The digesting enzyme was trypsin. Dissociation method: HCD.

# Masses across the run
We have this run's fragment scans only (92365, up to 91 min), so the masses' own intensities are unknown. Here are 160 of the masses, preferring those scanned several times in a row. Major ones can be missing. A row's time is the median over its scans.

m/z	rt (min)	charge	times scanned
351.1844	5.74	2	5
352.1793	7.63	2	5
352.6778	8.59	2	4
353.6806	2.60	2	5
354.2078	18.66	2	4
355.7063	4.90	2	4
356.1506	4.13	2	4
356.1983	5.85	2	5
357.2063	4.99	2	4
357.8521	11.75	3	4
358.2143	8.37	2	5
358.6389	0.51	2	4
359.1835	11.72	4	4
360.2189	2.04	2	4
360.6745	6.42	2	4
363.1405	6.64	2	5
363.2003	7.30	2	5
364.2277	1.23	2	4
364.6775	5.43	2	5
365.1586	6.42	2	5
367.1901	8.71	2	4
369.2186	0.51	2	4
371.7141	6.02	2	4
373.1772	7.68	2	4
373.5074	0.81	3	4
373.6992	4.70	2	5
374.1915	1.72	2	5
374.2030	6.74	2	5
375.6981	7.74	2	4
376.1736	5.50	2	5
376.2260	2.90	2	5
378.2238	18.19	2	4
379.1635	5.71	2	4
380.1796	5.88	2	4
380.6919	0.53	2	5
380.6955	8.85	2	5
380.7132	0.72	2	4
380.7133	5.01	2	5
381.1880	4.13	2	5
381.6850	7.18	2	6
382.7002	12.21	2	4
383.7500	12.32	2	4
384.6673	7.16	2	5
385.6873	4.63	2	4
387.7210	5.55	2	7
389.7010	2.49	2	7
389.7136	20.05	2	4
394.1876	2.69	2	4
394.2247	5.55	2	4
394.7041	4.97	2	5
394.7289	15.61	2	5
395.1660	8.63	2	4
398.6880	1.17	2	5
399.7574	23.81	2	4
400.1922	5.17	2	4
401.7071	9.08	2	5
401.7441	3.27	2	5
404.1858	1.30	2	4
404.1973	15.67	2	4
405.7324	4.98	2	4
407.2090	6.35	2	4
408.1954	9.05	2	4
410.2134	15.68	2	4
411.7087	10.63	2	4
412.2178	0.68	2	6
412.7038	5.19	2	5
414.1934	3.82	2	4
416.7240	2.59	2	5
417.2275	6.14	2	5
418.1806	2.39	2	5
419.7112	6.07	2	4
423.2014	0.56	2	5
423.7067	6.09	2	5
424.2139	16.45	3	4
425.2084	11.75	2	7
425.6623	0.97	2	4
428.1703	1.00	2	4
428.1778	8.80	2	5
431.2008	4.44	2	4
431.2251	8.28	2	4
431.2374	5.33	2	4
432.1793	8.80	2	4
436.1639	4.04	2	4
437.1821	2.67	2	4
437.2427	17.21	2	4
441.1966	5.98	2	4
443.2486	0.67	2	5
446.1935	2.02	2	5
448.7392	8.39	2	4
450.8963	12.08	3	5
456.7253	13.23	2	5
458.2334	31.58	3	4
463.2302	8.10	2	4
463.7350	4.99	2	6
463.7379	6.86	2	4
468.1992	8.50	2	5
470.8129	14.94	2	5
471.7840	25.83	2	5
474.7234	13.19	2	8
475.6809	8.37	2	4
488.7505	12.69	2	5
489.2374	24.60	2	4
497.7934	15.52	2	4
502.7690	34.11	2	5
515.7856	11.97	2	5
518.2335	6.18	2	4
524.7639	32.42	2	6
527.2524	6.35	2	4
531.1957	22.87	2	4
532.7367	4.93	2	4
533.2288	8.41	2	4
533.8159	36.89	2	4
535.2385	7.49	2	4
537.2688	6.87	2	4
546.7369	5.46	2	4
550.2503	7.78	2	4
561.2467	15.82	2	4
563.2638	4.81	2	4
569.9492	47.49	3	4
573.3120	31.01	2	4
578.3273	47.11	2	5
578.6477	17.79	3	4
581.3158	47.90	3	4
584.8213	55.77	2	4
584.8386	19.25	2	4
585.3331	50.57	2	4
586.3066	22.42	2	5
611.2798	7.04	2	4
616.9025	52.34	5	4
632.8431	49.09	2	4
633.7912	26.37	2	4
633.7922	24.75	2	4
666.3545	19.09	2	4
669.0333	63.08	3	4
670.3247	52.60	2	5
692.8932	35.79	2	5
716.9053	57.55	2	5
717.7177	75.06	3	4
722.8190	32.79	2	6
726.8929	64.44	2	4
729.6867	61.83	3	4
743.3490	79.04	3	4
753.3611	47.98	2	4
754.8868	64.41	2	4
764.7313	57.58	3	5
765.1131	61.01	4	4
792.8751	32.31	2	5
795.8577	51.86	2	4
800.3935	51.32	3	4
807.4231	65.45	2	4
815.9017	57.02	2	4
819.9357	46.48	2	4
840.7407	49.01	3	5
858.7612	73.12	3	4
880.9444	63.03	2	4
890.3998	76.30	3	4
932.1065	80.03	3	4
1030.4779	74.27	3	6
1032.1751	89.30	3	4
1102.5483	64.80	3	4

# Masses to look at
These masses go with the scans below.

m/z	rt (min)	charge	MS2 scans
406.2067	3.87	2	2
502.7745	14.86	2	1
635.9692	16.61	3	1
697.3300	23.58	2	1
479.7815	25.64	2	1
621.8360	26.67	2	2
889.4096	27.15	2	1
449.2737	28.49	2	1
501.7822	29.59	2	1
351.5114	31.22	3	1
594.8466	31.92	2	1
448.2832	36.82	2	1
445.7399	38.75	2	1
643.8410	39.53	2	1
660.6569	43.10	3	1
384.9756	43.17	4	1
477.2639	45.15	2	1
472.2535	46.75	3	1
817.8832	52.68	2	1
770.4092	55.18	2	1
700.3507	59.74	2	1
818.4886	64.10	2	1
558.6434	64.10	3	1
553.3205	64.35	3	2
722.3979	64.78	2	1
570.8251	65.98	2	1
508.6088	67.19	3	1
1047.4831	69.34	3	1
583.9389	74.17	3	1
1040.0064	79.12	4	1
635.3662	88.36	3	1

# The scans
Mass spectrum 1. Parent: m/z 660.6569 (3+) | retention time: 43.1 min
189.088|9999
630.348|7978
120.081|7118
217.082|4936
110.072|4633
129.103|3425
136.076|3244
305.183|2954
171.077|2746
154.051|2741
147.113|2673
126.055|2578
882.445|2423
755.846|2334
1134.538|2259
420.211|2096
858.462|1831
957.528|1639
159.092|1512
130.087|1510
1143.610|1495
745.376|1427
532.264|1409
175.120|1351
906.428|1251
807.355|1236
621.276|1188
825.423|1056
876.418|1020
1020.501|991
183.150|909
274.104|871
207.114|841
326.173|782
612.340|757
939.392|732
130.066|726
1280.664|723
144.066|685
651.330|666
Fragment matches:
147.113,y1 +K
305.183,y3 +GT
420.211,y4 +D
630.348,y6 +PI
745.376,y7 +D
858.462,y8 +L
957.528,y9 +V
1143.610,y10 +W
1280.664,y11 +H
825.423,y15 2+
882.445,y17 2+ +GG
217.082,b2 +SE
274.104,b3 +G
129.103,y1-H2O
130.087,y1-NH3
612.340,y6-H2O
189.088,a2
326.173,int(LDP)
110.072,immonium H
159.092,immonium W
Top hit: SEGGPSGQHWVLDPIDGTK (high, 90%)

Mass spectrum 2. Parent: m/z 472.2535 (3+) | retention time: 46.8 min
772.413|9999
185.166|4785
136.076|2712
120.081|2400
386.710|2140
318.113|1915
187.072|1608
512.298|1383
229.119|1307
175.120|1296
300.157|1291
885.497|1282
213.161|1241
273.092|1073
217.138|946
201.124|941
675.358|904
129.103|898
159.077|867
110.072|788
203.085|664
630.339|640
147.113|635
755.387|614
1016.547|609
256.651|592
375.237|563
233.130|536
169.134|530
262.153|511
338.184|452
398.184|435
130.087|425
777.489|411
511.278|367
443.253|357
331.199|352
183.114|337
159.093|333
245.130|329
Fragment matches:
175.120,y1 +R
262.153,y2 +S
375.237,y3 +L
512.298,y4 +H
256.651,y4 2+
675.358,y5 +Y
338.184,y5 2+
772.413,y6 +P
386.710,y6 2+
885.497,y7 +L
443.253,y7 2+
1016.547,y8 +M
213.161,b2 +VL
755.387,y6-NH3
185.166,a2
159.077,int(DA-CO)
183.114,int(LS-H2O)
187.072,int(DA)
201.124,int(LS)
203.085,int(AM)
229.119,int(LD)
300.157,int(LDA)
318.113,int(DAM)
398.184,int(PYH)
110.072,immonium H
136.076,immonium Y
Top hit: VLDAMLPYHLSR (low, 50%); alternatively VLDAMLPYHISR (low, 50%)
Leucine and isoleucine cannot be told apart here.

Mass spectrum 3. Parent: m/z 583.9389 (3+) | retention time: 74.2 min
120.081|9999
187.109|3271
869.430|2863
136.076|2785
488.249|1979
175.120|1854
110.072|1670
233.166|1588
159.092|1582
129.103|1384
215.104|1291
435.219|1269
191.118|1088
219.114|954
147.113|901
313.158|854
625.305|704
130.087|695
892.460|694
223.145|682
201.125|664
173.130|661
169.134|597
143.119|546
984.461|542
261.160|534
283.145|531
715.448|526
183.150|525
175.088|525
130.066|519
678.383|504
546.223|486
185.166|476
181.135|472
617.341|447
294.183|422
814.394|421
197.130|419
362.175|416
Fragment matches:
175.120,y1 +R
488.249,y4 +PSE
625.305,y5 +H
313.158,y5 2+
869.430,y7 +PF
435.219,y7 2+
984.461,y8 +D
215.104,b2 +DV
362.175,b3 +F
187.109,a2
191.118,int(FA-CO)
219.114,int(FA)
110.072,immonium H
120.081,immonium F
159.092,immonium W
Top hit: DVFAFWDPFHPSER (very high, 99%)

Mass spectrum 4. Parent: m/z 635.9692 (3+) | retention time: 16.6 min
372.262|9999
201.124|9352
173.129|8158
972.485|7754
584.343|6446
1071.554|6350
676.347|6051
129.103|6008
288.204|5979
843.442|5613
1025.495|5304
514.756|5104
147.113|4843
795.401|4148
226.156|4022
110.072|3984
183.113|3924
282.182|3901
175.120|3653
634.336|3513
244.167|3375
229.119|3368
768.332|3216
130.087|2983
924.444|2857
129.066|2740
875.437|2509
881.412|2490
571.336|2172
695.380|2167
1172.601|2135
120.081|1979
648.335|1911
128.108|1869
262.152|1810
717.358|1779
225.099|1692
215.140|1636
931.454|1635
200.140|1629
Fragment matches:
147.113,y1 +K
648.335,y5
795.401,y6 +F
924.444,y7 +E
1025.495,y8 +T
717.358,y12 2+
129.066,b2 +AG
768.332,b8
881.412,b9 +I
129.103,y1-H2O
130.087,y1-NH3
110.072,immonium H
120.081,immonium F
Top hit: AGQESHSAITEFDRTEK (very high, 99%)

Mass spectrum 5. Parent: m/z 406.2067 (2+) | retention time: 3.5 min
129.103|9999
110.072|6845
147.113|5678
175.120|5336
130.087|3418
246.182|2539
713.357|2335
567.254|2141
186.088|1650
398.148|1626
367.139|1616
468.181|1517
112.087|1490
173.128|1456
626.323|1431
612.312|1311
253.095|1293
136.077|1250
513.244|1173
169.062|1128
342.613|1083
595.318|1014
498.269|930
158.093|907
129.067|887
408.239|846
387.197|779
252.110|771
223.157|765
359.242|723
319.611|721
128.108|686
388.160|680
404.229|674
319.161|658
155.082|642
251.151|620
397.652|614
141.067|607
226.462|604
Fragment matches:
147.113,y1 +K
319.161,y3 +GD
513.244,y5 +GH
626.323,y6 +L
186.088,b2 +GQ
129.103,y1-H2O
130.087,y1-NH3
169.062,b2-NH3
158.093,a2
252.110,int(GHG)
367.139,int(GHGD)
110.072,immonium H
Top hit: GQLGHGDK (moderate, 70%)

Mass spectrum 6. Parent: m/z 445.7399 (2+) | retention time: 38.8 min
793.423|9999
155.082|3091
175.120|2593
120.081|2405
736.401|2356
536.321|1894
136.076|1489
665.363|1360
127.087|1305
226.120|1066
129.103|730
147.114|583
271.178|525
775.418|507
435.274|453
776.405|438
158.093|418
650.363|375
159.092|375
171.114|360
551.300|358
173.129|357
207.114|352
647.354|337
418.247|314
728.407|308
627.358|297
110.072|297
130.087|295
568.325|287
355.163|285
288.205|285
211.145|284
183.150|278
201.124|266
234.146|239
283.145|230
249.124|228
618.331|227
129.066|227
Fragment matches:
175.120,y1 +R
288.205,y2 +L
435.274,y3 +F
536.321,y4 +T
665.363,y5 +E
736.401,y6 +A
793.423,y7 +G
155.082,b2 +PG
226.120,b3 +A
355.163,b4 +E
158.093,y1-NH3
271.178,y2-NH3
418.247,y3-NH3
647.354,y5-H2O
775.418,y7-H2O
127.087,a2
129.066,int(GA)
249.124,int(TF)
120.081,immonium F
Top hit: PGAETFLR (very high, 99%)

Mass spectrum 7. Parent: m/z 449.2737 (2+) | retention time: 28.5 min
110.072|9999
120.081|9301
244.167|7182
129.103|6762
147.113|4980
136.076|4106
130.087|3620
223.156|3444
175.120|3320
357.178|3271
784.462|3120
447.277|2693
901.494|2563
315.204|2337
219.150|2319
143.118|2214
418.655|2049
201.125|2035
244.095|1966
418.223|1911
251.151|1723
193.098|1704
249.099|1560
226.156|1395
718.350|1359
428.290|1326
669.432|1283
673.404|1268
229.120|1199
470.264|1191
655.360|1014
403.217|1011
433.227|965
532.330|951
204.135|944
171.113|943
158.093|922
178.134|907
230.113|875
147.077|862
Fragment matches:
147.113,y1 +K
244.167,y2 +P
315.204,y3 +A
428.290,y4 +L
669.432,y6 +QI
784.462,y7 +D
229.120,b2 +ID
357.178,b3 +Q
470.264,b4 +I
129.103,y1-H2O
130.087,y1-NH3
226.156,y2-H2O
201.125,a2
Top hit: IDQILAPK (very high, 99%)

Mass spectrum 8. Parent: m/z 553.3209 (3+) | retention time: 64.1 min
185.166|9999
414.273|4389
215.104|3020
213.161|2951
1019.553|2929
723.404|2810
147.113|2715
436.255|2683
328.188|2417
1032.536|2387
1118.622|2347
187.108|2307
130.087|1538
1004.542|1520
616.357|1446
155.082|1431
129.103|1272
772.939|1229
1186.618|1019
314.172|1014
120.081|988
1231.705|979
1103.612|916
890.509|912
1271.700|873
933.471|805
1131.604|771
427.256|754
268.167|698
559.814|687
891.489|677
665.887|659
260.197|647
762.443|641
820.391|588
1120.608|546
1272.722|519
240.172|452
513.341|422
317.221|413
Fragment matches: none made
Top hit: none found

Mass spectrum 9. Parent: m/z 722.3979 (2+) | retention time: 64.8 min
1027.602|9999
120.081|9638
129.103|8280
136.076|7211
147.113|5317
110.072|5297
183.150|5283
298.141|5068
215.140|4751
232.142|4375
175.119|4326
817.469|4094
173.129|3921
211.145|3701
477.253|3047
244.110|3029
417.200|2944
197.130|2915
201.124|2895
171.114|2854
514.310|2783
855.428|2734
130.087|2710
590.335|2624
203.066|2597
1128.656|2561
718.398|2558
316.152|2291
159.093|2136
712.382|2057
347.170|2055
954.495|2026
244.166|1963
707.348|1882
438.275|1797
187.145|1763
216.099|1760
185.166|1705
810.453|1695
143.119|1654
Fragment matches:
147.113,y1 +K
477.253,y5
590.335,y6 +L
718.398,y7 +Q
817.469,y8 +V
1027.602,y10 +PL
514.310,y10 2+
1128.656,y11 +T
203.066,b2 +DS
316.152,b3 +I
417.200,b4 +T
129.103,y1-H2O
130.087,y1-NH3
201.124,y2-NH3
298.141,b3-H2O
438.275,int(PLVQ)
Top hit: DSITPLVQLGAMAK (very high, 99%)

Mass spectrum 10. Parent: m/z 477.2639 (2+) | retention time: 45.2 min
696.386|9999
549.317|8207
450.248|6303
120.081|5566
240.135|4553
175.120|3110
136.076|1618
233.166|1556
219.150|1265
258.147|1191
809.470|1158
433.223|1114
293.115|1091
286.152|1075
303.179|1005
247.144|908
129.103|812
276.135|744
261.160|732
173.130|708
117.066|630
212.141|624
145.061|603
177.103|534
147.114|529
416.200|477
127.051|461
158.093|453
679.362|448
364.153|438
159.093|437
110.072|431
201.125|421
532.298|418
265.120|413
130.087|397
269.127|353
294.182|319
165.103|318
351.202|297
Fragment matches:
175.120,y1 +R
303.179,y2 +Q
450.248,y3 +F
549.317,y4 +V
696.386,y5 +F
809.470,y6 +L
145.061,b2 +GS
258.147,b3 +L
158.093,y1-NH3
286.152,y2-NH3
433.223,y3-NH3
679.362,y5-NH3
127.051,b2-H2O
240.135,b3-H2O
117.066,a2
173.130,int(SL-CO)
201.125,int(SL)
219.150,int(FV-CO)
233.166,int(LF-CO)
247.144,int(FV)
261.160,int(LF)
276.135,int(FQ)
120.081,immonium F
Top hit: GSLFVFQR (very high, 99%)

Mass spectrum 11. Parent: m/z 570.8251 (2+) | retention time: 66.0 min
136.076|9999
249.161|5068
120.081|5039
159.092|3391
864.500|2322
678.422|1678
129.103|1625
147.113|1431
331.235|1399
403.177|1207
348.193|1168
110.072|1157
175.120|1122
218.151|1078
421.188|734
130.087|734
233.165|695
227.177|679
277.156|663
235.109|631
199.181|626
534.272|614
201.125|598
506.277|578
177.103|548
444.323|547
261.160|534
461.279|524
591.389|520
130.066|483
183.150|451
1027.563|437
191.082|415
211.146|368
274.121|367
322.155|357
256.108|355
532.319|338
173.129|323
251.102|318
Fragment matches:
147.113,y1 +K
218.151,y2 +A
331.235,y3 +L
444.323,y4 +I
591.389,y5 +F
678.422,y6 +S
864.500,y7 +W
1027.563,y8 +Y
277.156,b2 +LY
129.103,y1-H2O
130.087,y1-NH3
201.125,y2-NH3
249.161,a2
199.181,int(IL-CO)
227.177,int(IL)
233.165,int(FI-CO)
235.109,int(SF)
256.108,int(WS-H2O)
261.160,int(FI)
274.121,int(WS)
348.193,int(SFI)
403.177,int(WSF-H2O)
421.188,int(WSF)
461.279,int(SFIL)
534.272,int(WSFI)
120.081,immonium F
136.076,immonium Y
159.092,immonium W
Top hit: LYWSFILAK (very high, 99%)

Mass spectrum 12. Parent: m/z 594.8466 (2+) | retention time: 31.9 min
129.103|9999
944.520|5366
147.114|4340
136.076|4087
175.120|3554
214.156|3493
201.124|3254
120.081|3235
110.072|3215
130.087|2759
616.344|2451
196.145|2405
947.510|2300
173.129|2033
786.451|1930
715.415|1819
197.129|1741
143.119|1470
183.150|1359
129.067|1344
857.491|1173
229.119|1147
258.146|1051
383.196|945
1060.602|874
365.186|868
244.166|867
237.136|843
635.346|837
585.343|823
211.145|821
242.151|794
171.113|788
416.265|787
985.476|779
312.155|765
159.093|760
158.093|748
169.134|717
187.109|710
Fragment matches:
147.114,y1 +K
947.510,y9
1060.602,y10 +L
129.103,y1-H2O
130.087,y1-NH3
258.146,y5-H2O 2+
Top hit: KLSDLVAESVK (high, 90%)
Probable second peptide in the scan: QISAAVAELQR, charge 2, m/z 593.33; its peaks: y1 175.120, b2 242.151, y3 416.265, y5 616.344, y7 786.451, y9 944.520

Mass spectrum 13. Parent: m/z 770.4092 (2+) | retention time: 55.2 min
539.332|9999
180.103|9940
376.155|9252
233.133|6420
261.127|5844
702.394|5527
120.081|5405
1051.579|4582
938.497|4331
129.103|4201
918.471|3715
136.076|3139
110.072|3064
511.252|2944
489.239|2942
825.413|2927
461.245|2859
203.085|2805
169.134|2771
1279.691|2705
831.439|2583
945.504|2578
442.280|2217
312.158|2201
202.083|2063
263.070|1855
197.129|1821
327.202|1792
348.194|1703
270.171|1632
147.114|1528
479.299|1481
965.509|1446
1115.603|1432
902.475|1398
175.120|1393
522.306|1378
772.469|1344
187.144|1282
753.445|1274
Fragment matches:
147.114,y1 +K
511.252,y4 +YSN
825.413,y7 +NSL
938.497,y8 +I
1051.579,y9 +I
1279.691,y11 +DI
261.127,b2 +LM[Oxidation]
376.155,b3 +D
489.239,b4 +I
129.103,y1-H2O
197.129,b2-CH4SO
312.158,b3-CH4SO
233.133,a2
461.245,a4
136.076,immonium Y
Top hit: LM[Oxidation]DIIINSLYSNK (low, 50%); alternatively LM[Oxidation]DILINSLYSNK (low, 50%)
Leucine and isoleucine cannot be told apart here.
Probable second peptide in the scan: M[Oxidation]IPTKPMVVETFSEYPPLGR, charge 3, m/z 770.06; its peaks: y1 175.120, y4 442.280, y5 539.332, y6 702.394, y7 831.439, y8 918.471

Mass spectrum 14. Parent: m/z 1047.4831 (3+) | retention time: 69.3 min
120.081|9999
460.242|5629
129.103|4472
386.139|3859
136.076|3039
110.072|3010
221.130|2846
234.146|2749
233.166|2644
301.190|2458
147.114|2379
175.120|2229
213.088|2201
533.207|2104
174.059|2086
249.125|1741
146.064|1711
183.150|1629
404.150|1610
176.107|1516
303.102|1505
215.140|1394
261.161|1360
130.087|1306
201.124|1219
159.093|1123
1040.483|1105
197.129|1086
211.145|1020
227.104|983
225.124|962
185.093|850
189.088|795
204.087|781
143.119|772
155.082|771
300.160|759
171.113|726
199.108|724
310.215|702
Fragment matches: none made
Top hit: none found

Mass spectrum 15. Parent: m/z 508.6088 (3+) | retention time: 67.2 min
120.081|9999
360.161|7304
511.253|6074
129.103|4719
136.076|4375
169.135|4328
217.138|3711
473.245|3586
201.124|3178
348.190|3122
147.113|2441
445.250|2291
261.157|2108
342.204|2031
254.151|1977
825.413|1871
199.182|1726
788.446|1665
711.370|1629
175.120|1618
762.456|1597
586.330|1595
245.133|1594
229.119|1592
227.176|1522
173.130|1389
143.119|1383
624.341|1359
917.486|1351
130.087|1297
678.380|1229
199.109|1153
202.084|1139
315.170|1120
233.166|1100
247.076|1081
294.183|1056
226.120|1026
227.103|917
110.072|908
Fragment matches:
147.113,y1 +K
261.157,y2 +N
348.190,y3 +S
511.253,y4 +Y
624.341,y5 +L
711.370,y6 +S
825.413,y7 +N
245.133,b2 +LM
360.161,b3 +D
473.245,b4 +I
586.330,b5 +I
129.103,y1-H2O
130.087,y1-NH3
217.138,a2
445.250,a4
173.130,int(SL-CO)
199.182,int(II-CO)
201.124,int(SL)
202.084,int(NS)
227.176,int(II)
229.119,int(DI)
247.076,int(MD)
315.170,int(INS)
342.204,int(DII)
136.076,immonium Y
Top hit: LMDIIINSLYSNK (low, 50%); alternatively LMDILINSLYSNK (low, 50%)
Leucine and isoleucine cannot be told apart here.

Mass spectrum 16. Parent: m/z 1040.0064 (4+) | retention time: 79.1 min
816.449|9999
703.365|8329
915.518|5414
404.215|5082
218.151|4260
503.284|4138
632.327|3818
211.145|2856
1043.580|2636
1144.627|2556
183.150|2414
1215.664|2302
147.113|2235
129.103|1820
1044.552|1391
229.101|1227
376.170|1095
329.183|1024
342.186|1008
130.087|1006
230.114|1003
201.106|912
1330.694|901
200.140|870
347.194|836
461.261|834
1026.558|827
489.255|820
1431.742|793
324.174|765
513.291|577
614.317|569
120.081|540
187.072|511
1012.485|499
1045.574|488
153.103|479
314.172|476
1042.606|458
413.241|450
Fragment matches: none made
Top hit: unknown

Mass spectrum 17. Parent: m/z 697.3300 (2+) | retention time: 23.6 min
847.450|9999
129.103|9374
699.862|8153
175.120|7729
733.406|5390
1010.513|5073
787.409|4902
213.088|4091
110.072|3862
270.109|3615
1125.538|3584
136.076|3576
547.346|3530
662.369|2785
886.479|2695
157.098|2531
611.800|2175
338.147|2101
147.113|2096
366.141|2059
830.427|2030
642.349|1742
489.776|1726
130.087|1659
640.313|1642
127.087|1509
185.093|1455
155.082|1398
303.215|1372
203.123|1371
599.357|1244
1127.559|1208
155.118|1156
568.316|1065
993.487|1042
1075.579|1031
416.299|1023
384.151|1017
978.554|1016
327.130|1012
Fragment matches:
175.120,y1 +R
303.215,y2 +K
416.299,y3 +L
547.346,y4 +M
662.369,y5 +D
733.406,y6 +A
847.450,y7 +N
1010.513,y8 +Y
1125.538,y9 +D
611.800,y10 2+ +P
640.313,y11 2+ +G
384.151,b5
830.427,y7-NH3
993.487,y8-NH3
366.141,b5-H2O
127.087,int(GP-CO)
155.082,int(GP)
185.093,int(PD-CO)
213.088,int(PD)
270.109,int(GPD)
327.130,int(GGPD)
136.076,immonium Y
Top hit: GGGPDYNADMLKR (very high, 99%)

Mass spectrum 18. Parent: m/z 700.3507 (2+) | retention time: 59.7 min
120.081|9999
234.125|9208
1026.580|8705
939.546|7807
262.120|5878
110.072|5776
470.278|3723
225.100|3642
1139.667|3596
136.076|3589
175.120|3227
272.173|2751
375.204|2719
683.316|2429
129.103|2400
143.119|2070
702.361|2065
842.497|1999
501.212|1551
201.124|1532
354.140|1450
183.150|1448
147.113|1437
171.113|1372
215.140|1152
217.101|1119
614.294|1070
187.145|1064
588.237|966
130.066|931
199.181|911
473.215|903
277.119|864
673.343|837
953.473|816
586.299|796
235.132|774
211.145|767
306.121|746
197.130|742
Fragment matches:
147.113,y1 +K
953.473,y7
171.113,b2 +GL
129.103,y1-H2O
143.119,a2
120.081,immonium F
136.076,immonium Y
Top hit: GLFEYEIQSWK (high, 90%)

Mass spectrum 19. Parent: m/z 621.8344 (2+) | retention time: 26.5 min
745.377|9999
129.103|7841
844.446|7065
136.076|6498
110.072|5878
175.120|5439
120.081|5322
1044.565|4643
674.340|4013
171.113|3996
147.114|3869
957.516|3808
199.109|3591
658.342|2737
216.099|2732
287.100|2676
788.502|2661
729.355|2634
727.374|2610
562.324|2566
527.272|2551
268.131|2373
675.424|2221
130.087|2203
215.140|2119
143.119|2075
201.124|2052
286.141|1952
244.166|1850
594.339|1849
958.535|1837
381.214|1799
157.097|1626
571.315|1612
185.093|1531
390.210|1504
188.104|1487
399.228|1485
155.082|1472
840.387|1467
Fragment matches:
175.120,y1 +R
390.210,y4 +AGS
527.272,y5 +H
674.340,y6 +F
745.377,y7 +A
844.446,y8 +V
1044.565,y10 +SL
571.315,y11 2+ +P
199.109,b2 +TP
286.141,b3 +S
399.228,b4 +L
268.131,b3-H2O
381.214,b4-H2O
171.113,a2
157.097,int(PS-CO)
185.093,int(PS)
201.124,int(SL)
216.099,int(AGS)
110.072,immonium H
120.081,immonium F
Top hit: TPSLVAFHAGSR (very high, 99%)

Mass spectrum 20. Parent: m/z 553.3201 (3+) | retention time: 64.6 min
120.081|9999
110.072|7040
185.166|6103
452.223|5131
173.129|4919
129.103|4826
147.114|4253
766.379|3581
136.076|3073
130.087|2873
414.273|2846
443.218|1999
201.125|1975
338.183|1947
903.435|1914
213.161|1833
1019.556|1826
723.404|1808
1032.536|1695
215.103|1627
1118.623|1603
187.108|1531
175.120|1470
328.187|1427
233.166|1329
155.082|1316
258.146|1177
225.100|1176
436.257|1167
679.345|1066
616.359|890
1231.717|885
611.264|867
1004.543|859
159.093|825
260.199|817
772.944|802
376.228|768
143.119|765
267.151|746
Fragment matches:
147.114,y1 +K
260.199,y2 +I
414.273,y4 +PG
1019.556,y9
1118.623,y10 +V
1231.717,y11 +L
616.359,y11 2+
723.404,y13 2+ +DV
772.944,y14 2+ +V
213.161,b2 +IV
328.187,b3 +D
1032.536,b9
129.103,y1-H2O
130.087,y1-NH3
185.166,a2
1004.543,a9
Top hit: IVDVLVEQNIVPGIK with a sodium ion in place of a proton (+21.982 Da) (unlocalised) (high, 90%)

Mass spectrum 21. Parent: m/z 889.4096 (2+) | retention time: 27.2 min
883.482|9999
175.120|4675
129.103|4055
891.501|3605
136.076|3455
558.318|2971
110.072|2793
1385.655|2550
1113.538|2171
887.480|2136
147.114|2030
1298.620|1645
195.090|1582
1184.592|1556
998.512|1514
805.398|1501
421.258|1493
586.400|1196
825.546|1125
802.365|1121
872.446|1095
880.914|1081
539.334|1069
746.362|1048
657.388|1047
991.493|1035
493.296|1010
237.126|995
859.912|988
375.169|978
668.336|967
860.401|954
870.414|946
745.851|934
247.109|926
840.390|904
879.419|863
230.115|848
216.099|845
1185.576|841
Fragment matches:
175.120,y1 +R
421.258,y3 +FV
558.318,y4 +H
657.388,y5 +V
883.482,y7 +PE
998.512,y8 +D
1113.538,y9 +D
1298.620,y11 +NA
1385.655,y12 +S
802.365,b14 2+
247.109,b2-H2O
375.169,b3-H2O
237.126,a2
216.099,int(QS)
230.115,int(TQ)
110.072,immonium H
136.076,immonium Y
Top hit: YTQSNADDPEVHFVR (very high, 99%)

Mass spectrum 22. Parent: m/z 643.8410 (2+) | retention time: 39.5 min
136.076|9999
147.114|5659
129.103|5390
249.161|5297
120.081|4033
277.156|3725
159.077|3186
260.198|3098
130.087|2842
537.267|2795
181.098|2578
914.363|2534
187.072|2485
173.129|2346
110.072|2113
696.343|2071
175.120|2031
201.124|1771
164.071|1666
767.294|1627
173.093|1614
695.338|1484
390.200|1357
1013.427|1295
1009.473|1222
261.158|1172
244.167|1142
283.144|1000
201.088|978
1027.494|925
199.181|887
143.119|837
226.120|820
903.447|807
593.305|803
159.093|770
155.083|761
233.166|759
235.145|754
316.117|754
Fragment matches:
147.114,y1 +K
260.198,y2 +I
201.088,b2 +EA
1027.494,b10
129.103,y1-H2O
130.087,y1-NH3
1009.473,b10-H2O
173.093,a2
110.072,immonium H
120.081,immonium F
Top hit: EASFGHGILDIK (very low, 25%); alternatively EASFGHAVLDIK (very low, 20%)
The fragments do not clearly separate these candidates.

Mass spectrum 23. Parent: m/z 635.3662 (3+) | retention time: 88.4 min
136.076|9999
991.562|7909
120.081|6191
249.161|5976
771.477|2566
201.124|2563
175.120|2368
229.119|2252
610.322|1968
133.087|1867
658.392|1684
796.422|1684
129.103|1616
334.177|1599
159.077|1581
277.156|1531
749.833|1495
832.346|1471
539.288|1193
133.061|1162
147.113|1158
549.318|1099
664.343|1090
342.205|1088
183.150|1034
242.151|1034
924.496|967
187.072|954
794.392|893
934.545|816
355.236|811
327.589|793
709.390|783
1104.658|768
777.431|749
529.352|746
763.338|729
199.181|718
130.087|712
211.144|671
Fragment matches:
147.113,y1 +K
539.288,y5
610.322,y6 +A
709.390,y7 +V
796.422,y8 +S
229.119,b2 +DL
342.205,b3 +I
129.103,y1-H2O
130.087,y1-NH3
201.124,a2
355.236,int(ILQ)
136.076,immonium Y
Top hit: DLILQIIGEISVAGATYK (high, 90%)
Probable second peptide in the scan: YLGYLEQLLR, charge 2, m/z 634.36; its peaks: y1 175.120, b2 277.156, b3 334.177, y4 529.352, y5 658.392, y6 771.477, y7 934.545, y8 991.562

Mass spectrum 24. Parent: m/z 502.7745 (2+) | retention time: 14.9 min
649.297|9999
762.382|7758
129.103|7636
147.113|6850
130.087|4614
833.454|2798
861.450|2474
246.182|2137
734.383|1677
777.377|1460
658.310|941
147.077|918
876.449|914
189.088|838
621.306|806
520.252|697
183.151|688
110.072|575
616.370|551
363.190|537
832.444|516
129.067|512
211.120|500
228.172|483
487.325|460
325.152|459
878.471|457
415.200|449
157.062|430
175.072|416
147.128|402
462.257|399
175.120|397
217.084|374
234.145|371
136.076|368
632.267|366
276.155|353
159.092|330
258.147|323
Fragment matches:
147.113,y1 +K
276.155,y2 +E
363.190,y3 +S
462.257,y4 +V
777.377,y6 +WE
876.449,y7 +V
228.172,b2 +KV
129.103,y1-H2O
130.087,y1-NH3
258.147,y2-H2O
415.200,int(VWE)
159.092,immonium W
Top hit: KVWEVSEK (very high, 99%)

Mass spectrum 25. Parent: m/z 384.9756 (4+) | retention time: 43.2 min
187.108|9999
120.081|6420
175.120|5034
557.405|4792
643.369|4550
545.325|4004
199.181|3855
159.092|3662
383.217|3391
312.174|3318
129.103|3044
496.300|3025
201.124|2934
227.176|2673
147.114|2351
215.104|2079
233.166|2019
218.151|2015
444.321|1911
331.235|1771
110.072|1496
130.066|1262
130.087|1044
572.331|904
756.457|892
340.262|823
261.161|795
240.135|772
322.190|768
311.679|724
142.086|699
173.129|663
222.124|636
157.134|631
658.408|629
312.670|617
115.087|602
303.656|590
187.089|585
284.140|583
Fragment matches:
175.120,y1 +R
383.217,y3 +AH
496.300,y4 +L
643.369,y5 +F
322.190,y5 2+
756.457,y6 +I
240.135,b2-NH3
110.072,immonium H
120.081,immonium F
159.092,immonium W
Top hit: QKQPWLIFLAHR (very high, 99%)

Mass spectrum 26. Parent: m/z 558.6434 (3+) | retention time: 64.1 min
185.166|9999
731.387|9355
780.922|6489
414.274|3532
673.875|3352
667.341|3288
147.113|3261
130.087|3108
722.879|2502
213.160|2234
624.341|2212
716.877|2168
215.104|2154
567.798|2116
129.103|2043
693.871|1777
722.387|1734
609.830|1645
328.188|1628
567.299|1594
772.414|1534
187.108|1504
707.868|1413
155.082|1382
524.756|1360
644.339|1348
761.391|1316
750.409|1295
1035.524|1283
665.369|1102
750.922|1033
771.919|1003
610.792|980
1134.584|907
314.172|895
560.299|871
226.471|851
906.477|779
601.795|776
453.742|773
Fragment matches: none made
Top hit: unknown

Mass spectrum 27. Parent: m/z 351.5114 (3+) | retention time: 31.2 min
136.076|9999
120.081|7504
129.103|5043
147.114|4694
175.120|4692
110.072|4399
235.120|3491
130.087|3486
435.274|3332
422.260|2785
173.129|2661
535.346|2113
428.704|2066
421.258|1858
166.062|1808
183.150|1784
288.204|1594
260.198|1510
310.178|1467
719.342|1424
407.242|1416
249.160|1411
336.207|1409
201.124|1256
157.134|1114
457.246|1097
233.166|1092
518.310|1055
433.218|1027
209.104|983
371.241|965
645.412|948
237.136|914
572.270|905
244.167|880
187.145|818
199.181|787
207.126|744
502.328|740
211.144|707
Fragment matches:
147.114,y1 +K
310.178,y2 +Y
457.246,y3 +F
572.270,y4 +N[Deamidated]
719.342,y5 +F
428.704,y6 2+ +H
129.103,y1-H2O
130.087,y1-NH3
207.126,int(PH-CO)
235.120,int(PH)
110.072,immonium H
120.081,immonium F
136.076,immonium Y
Top hit: VPHFN[Deamidated]FYK (very high, 99%)

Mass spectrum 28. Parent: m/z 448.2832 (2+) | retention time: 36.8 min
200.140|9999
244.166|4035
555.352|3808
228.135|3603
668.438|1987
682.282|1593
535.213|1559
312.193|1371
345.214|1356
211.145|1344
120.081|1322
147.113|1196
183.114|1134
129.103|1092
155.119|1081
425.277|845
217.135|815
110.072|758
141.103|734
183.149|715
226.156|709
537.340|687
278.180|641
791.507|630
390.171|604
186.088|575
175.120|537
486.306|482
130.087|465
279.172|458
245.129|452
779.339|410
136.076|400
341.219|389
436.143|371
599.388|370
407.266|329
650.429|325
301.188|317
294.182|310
Fragment matches:
147.113,y1 +K
244.166,y2 +P
345.214,y3 +T
555.352,y5 +PL
278.180,y5 2+
668.438,y6 +I
228.135,b2 +NI
341.219,b3 +I
129.103,y1-H2O
130.087,y1-NH3
226.156,y2-H2O
537.340,y5-H2O
650.429,y6-H2O
200.140,a2
183.149,int(IP-CO)
211.145,int(IP)
294.182,int(PLT-H2O)
312.193,int(PLT)
425.277,int(IPLT)
Top hit: NIIPLTPK (very high, 99%)

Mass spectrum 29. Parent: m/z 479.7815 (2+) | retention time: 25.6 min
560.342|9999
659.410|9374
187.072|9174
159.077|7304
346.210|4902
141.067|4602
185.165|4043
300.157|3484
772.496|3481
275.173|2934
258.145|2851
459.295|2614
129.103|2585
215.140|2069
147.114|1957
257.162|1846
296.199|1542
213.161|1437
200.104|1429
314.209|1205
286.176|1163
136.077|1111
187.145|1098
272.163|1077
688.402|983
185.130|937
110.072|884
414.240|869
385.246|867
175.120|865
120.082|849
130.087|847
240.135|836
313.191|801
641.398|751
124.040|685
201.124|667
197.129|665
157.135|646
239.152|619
Fragment matches:
147.114,y1 +K
275.173,y2 +Q
346.210,y3 +A
459.295,y4 +L
560.342,y5 +T
659.410,y6 +V
772.496,y7 +I
187.072,b2 +GE
300.157,b3 +I
129.103,y1-H2O
130.087,y1-NH3
257.162,y2-H2O
258.145,y2-NH3
641.398,y6-H2O
159.077,a2
272.163,a3
157.135,int(LA-CO)
185.130,int(LA)
185.165,int(IV-CO)
187.145,int(TL-CO)
197.129,int(TL-H2O)
200.104,int(AQ)
201.124,int(VT)
213.161,int(IV)
215.140,int(TL)
286.176,int(TLA)
296.199,int(IVT-H2O)
313.191,int(LAQ)
314.209,int(IVT)
385.246,int(VTLA)
Top hit: GEIVTLAQK (very high, 99%)

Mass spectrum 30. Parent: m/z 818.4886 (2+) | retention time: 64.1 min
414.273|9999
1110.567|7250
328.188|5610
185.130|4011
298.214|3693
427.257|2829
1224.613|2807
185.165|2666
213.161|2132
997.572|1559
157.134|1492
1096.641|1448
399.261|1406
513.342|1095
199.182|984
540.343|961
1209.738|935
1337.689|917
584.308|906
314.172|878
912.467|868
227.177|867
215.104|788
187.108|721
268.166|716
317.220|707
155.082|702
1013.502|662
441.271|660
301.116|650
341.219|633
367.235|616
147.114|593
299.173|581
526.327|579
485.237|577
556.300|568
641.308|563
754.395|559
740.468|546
Against scan 20, the neutral mass is about 21.98 Da lighter. The peaks in common include that scan's b2, b3, y1 and y4. Shifted by that mass: that scan's y9 to 997.572, y10 to 1096.641.
Fragment matches:
147.114,y1 +K
317.220,y3 +GI
414.273,y4 +P
513.342,y5 +V
740.468,y7 +NI
997.572,y9 +EQ
1096.641,y10 +V
213.161,b2 +IV
328.188,b3 +D
427.257,b4 +V
540.343,b5 +L
185.165,a2
399.261,a4
155.082,int(PG)
187.108,int(VD-CO)
215.104,int(VD)
268.166,int(PGI)
314.172,int(VDV)
367.235,int(IVPG)
441.271,int(VLVE)
485.237,int(EQNI)
Top hit: IVDVLVEQNIVPGIK (very high, 99%)
Probable second peptide in the scan: AILLNPTSAIMYATR, charge 2, m/z 817.95; its peaks: b2 185.130, b3 298.214, y5 641.308, y6 754.395, y8 912.467, y10 1110.567, y11 1224.613, y12 1337.689

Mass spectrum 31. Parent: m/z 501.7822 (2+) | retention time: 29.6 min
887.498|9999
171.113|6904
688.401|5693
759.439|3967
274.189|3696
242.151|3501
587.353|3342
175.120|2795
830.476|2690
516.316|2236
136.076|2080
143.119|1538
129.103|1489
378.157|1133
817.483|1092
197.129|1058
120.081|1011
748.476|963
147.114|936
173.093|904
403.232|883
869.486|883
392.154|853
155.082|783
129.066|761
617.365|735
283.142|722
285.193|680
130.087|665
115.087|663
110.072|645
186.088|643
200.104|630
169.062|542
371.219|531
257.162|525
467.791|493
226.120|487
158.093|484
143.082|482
Fragment matches:
175.120,y1 +R
274.189,y2 +V
403.232,y3 +E
516.316,y4 +L
617.365,y5 +T
817.483,y7 +SL
186.088,b2 +GQ
257.162,y2-NH3
169.062,b2-NH3
158.093,a2
Top hit: GQSLTLEVR (very high, 99%)

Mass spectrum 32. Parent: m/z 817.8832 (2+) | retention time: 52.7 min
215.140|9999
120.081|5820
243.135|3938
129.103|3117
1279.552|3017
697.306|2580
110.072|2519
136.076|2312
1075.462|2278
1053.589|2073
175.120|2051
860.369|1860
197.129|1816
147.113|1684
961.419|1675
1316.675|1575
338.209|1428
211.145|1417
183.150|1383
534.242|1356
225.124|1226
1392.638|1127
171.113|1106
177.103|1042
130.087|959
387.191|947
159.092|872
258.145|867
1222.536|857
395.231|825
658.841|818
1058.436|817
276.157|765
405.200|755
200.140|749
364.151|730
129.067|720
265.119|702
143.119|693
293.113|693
Fragment matches:
147.113,y1 +K
276.157,y2 +E
405.200,y3 +E
534.242,y4 +E
697.306,y5 +Y
860.369,y6 +Y
961.419,y7 +T
1075.462,y8 +N
1222.536,y9 +F
1279.552,y10 +G
1392.638,y11 +L
243.135,b2 +EI
129.103,y1-H2O
130.087,y1-NH3
258.145,y2-H2O
387.191,y3-H2O
1058.436,y8-NH3
225.124,b2-H2O
338.209,b3-H2O
395.231,b4-H2O
215.140,a2
143.119,int(LG-CO)
171.113,int(LG)
265.119,int(TY)
293.113,int(YE)
120.081,immonium F
136.076,immonium Y
Top hit: EILGFNTYYEEEK (very high, 99%)

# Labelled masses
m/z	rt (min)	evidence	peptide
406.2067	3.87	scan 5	GQLGHGDK (uncertain)
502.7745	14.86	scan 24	KVWEVSEK
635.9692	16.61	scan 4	AGQESHSAITEFDRTEK
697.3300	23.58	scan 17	GGGPDYNADMLKR
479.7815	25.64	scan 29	GEIVTLAQK
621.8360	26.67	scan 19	TPSLVAFHAGSR
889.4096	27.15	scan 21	YTQSNADDPEVHFVR
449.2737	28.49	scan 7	IDQILAPK
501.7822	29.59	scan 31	GQSLTLEVR
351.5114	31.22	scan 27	VPHFN[Deamidated]FYK
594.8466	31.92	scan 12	KLSDLVAESVK
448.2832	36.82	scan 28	NIIPLTPK
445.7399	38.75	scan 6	PGAETFLR
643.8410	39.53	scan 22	EASFGHGILDIK (only a guess)
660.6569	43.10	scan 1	SEGGPSGQHWVLDPIDGTK
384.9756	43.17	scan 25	QKQPWLIFLAHR
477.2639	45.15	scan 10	GSLFVFQR
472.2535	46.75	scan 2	VLDAMLPYHLSR (I or L uncertain)
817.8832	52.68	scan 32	EILGFNTYYEEEK
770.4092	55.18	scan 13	LM[Oxidation]DIIINSLYSNK (I or L uncertain)
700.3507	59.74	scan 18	GLFEYEIQSWK
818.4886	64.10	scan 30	IVDVLVEQNIVPGIK
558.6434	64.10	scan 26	not assigned
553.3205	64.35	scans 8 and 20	IVDVLVEQNIVPGIK plus a sodium ion in place of a proton (+21.982 Da), site not determined
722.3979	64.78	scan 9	DSITPLVQLGAMAK
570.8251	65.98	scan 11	LYWSFILAK
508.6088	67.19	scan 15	LMDIIINSLYSNK (I or L uncertain)
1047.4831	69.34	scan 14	not assigned
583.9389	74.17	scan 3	DVFAFWDPFHPSER
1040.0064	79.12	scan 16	not assigned
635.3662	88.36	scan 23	DLILQIIGEISVAGATYK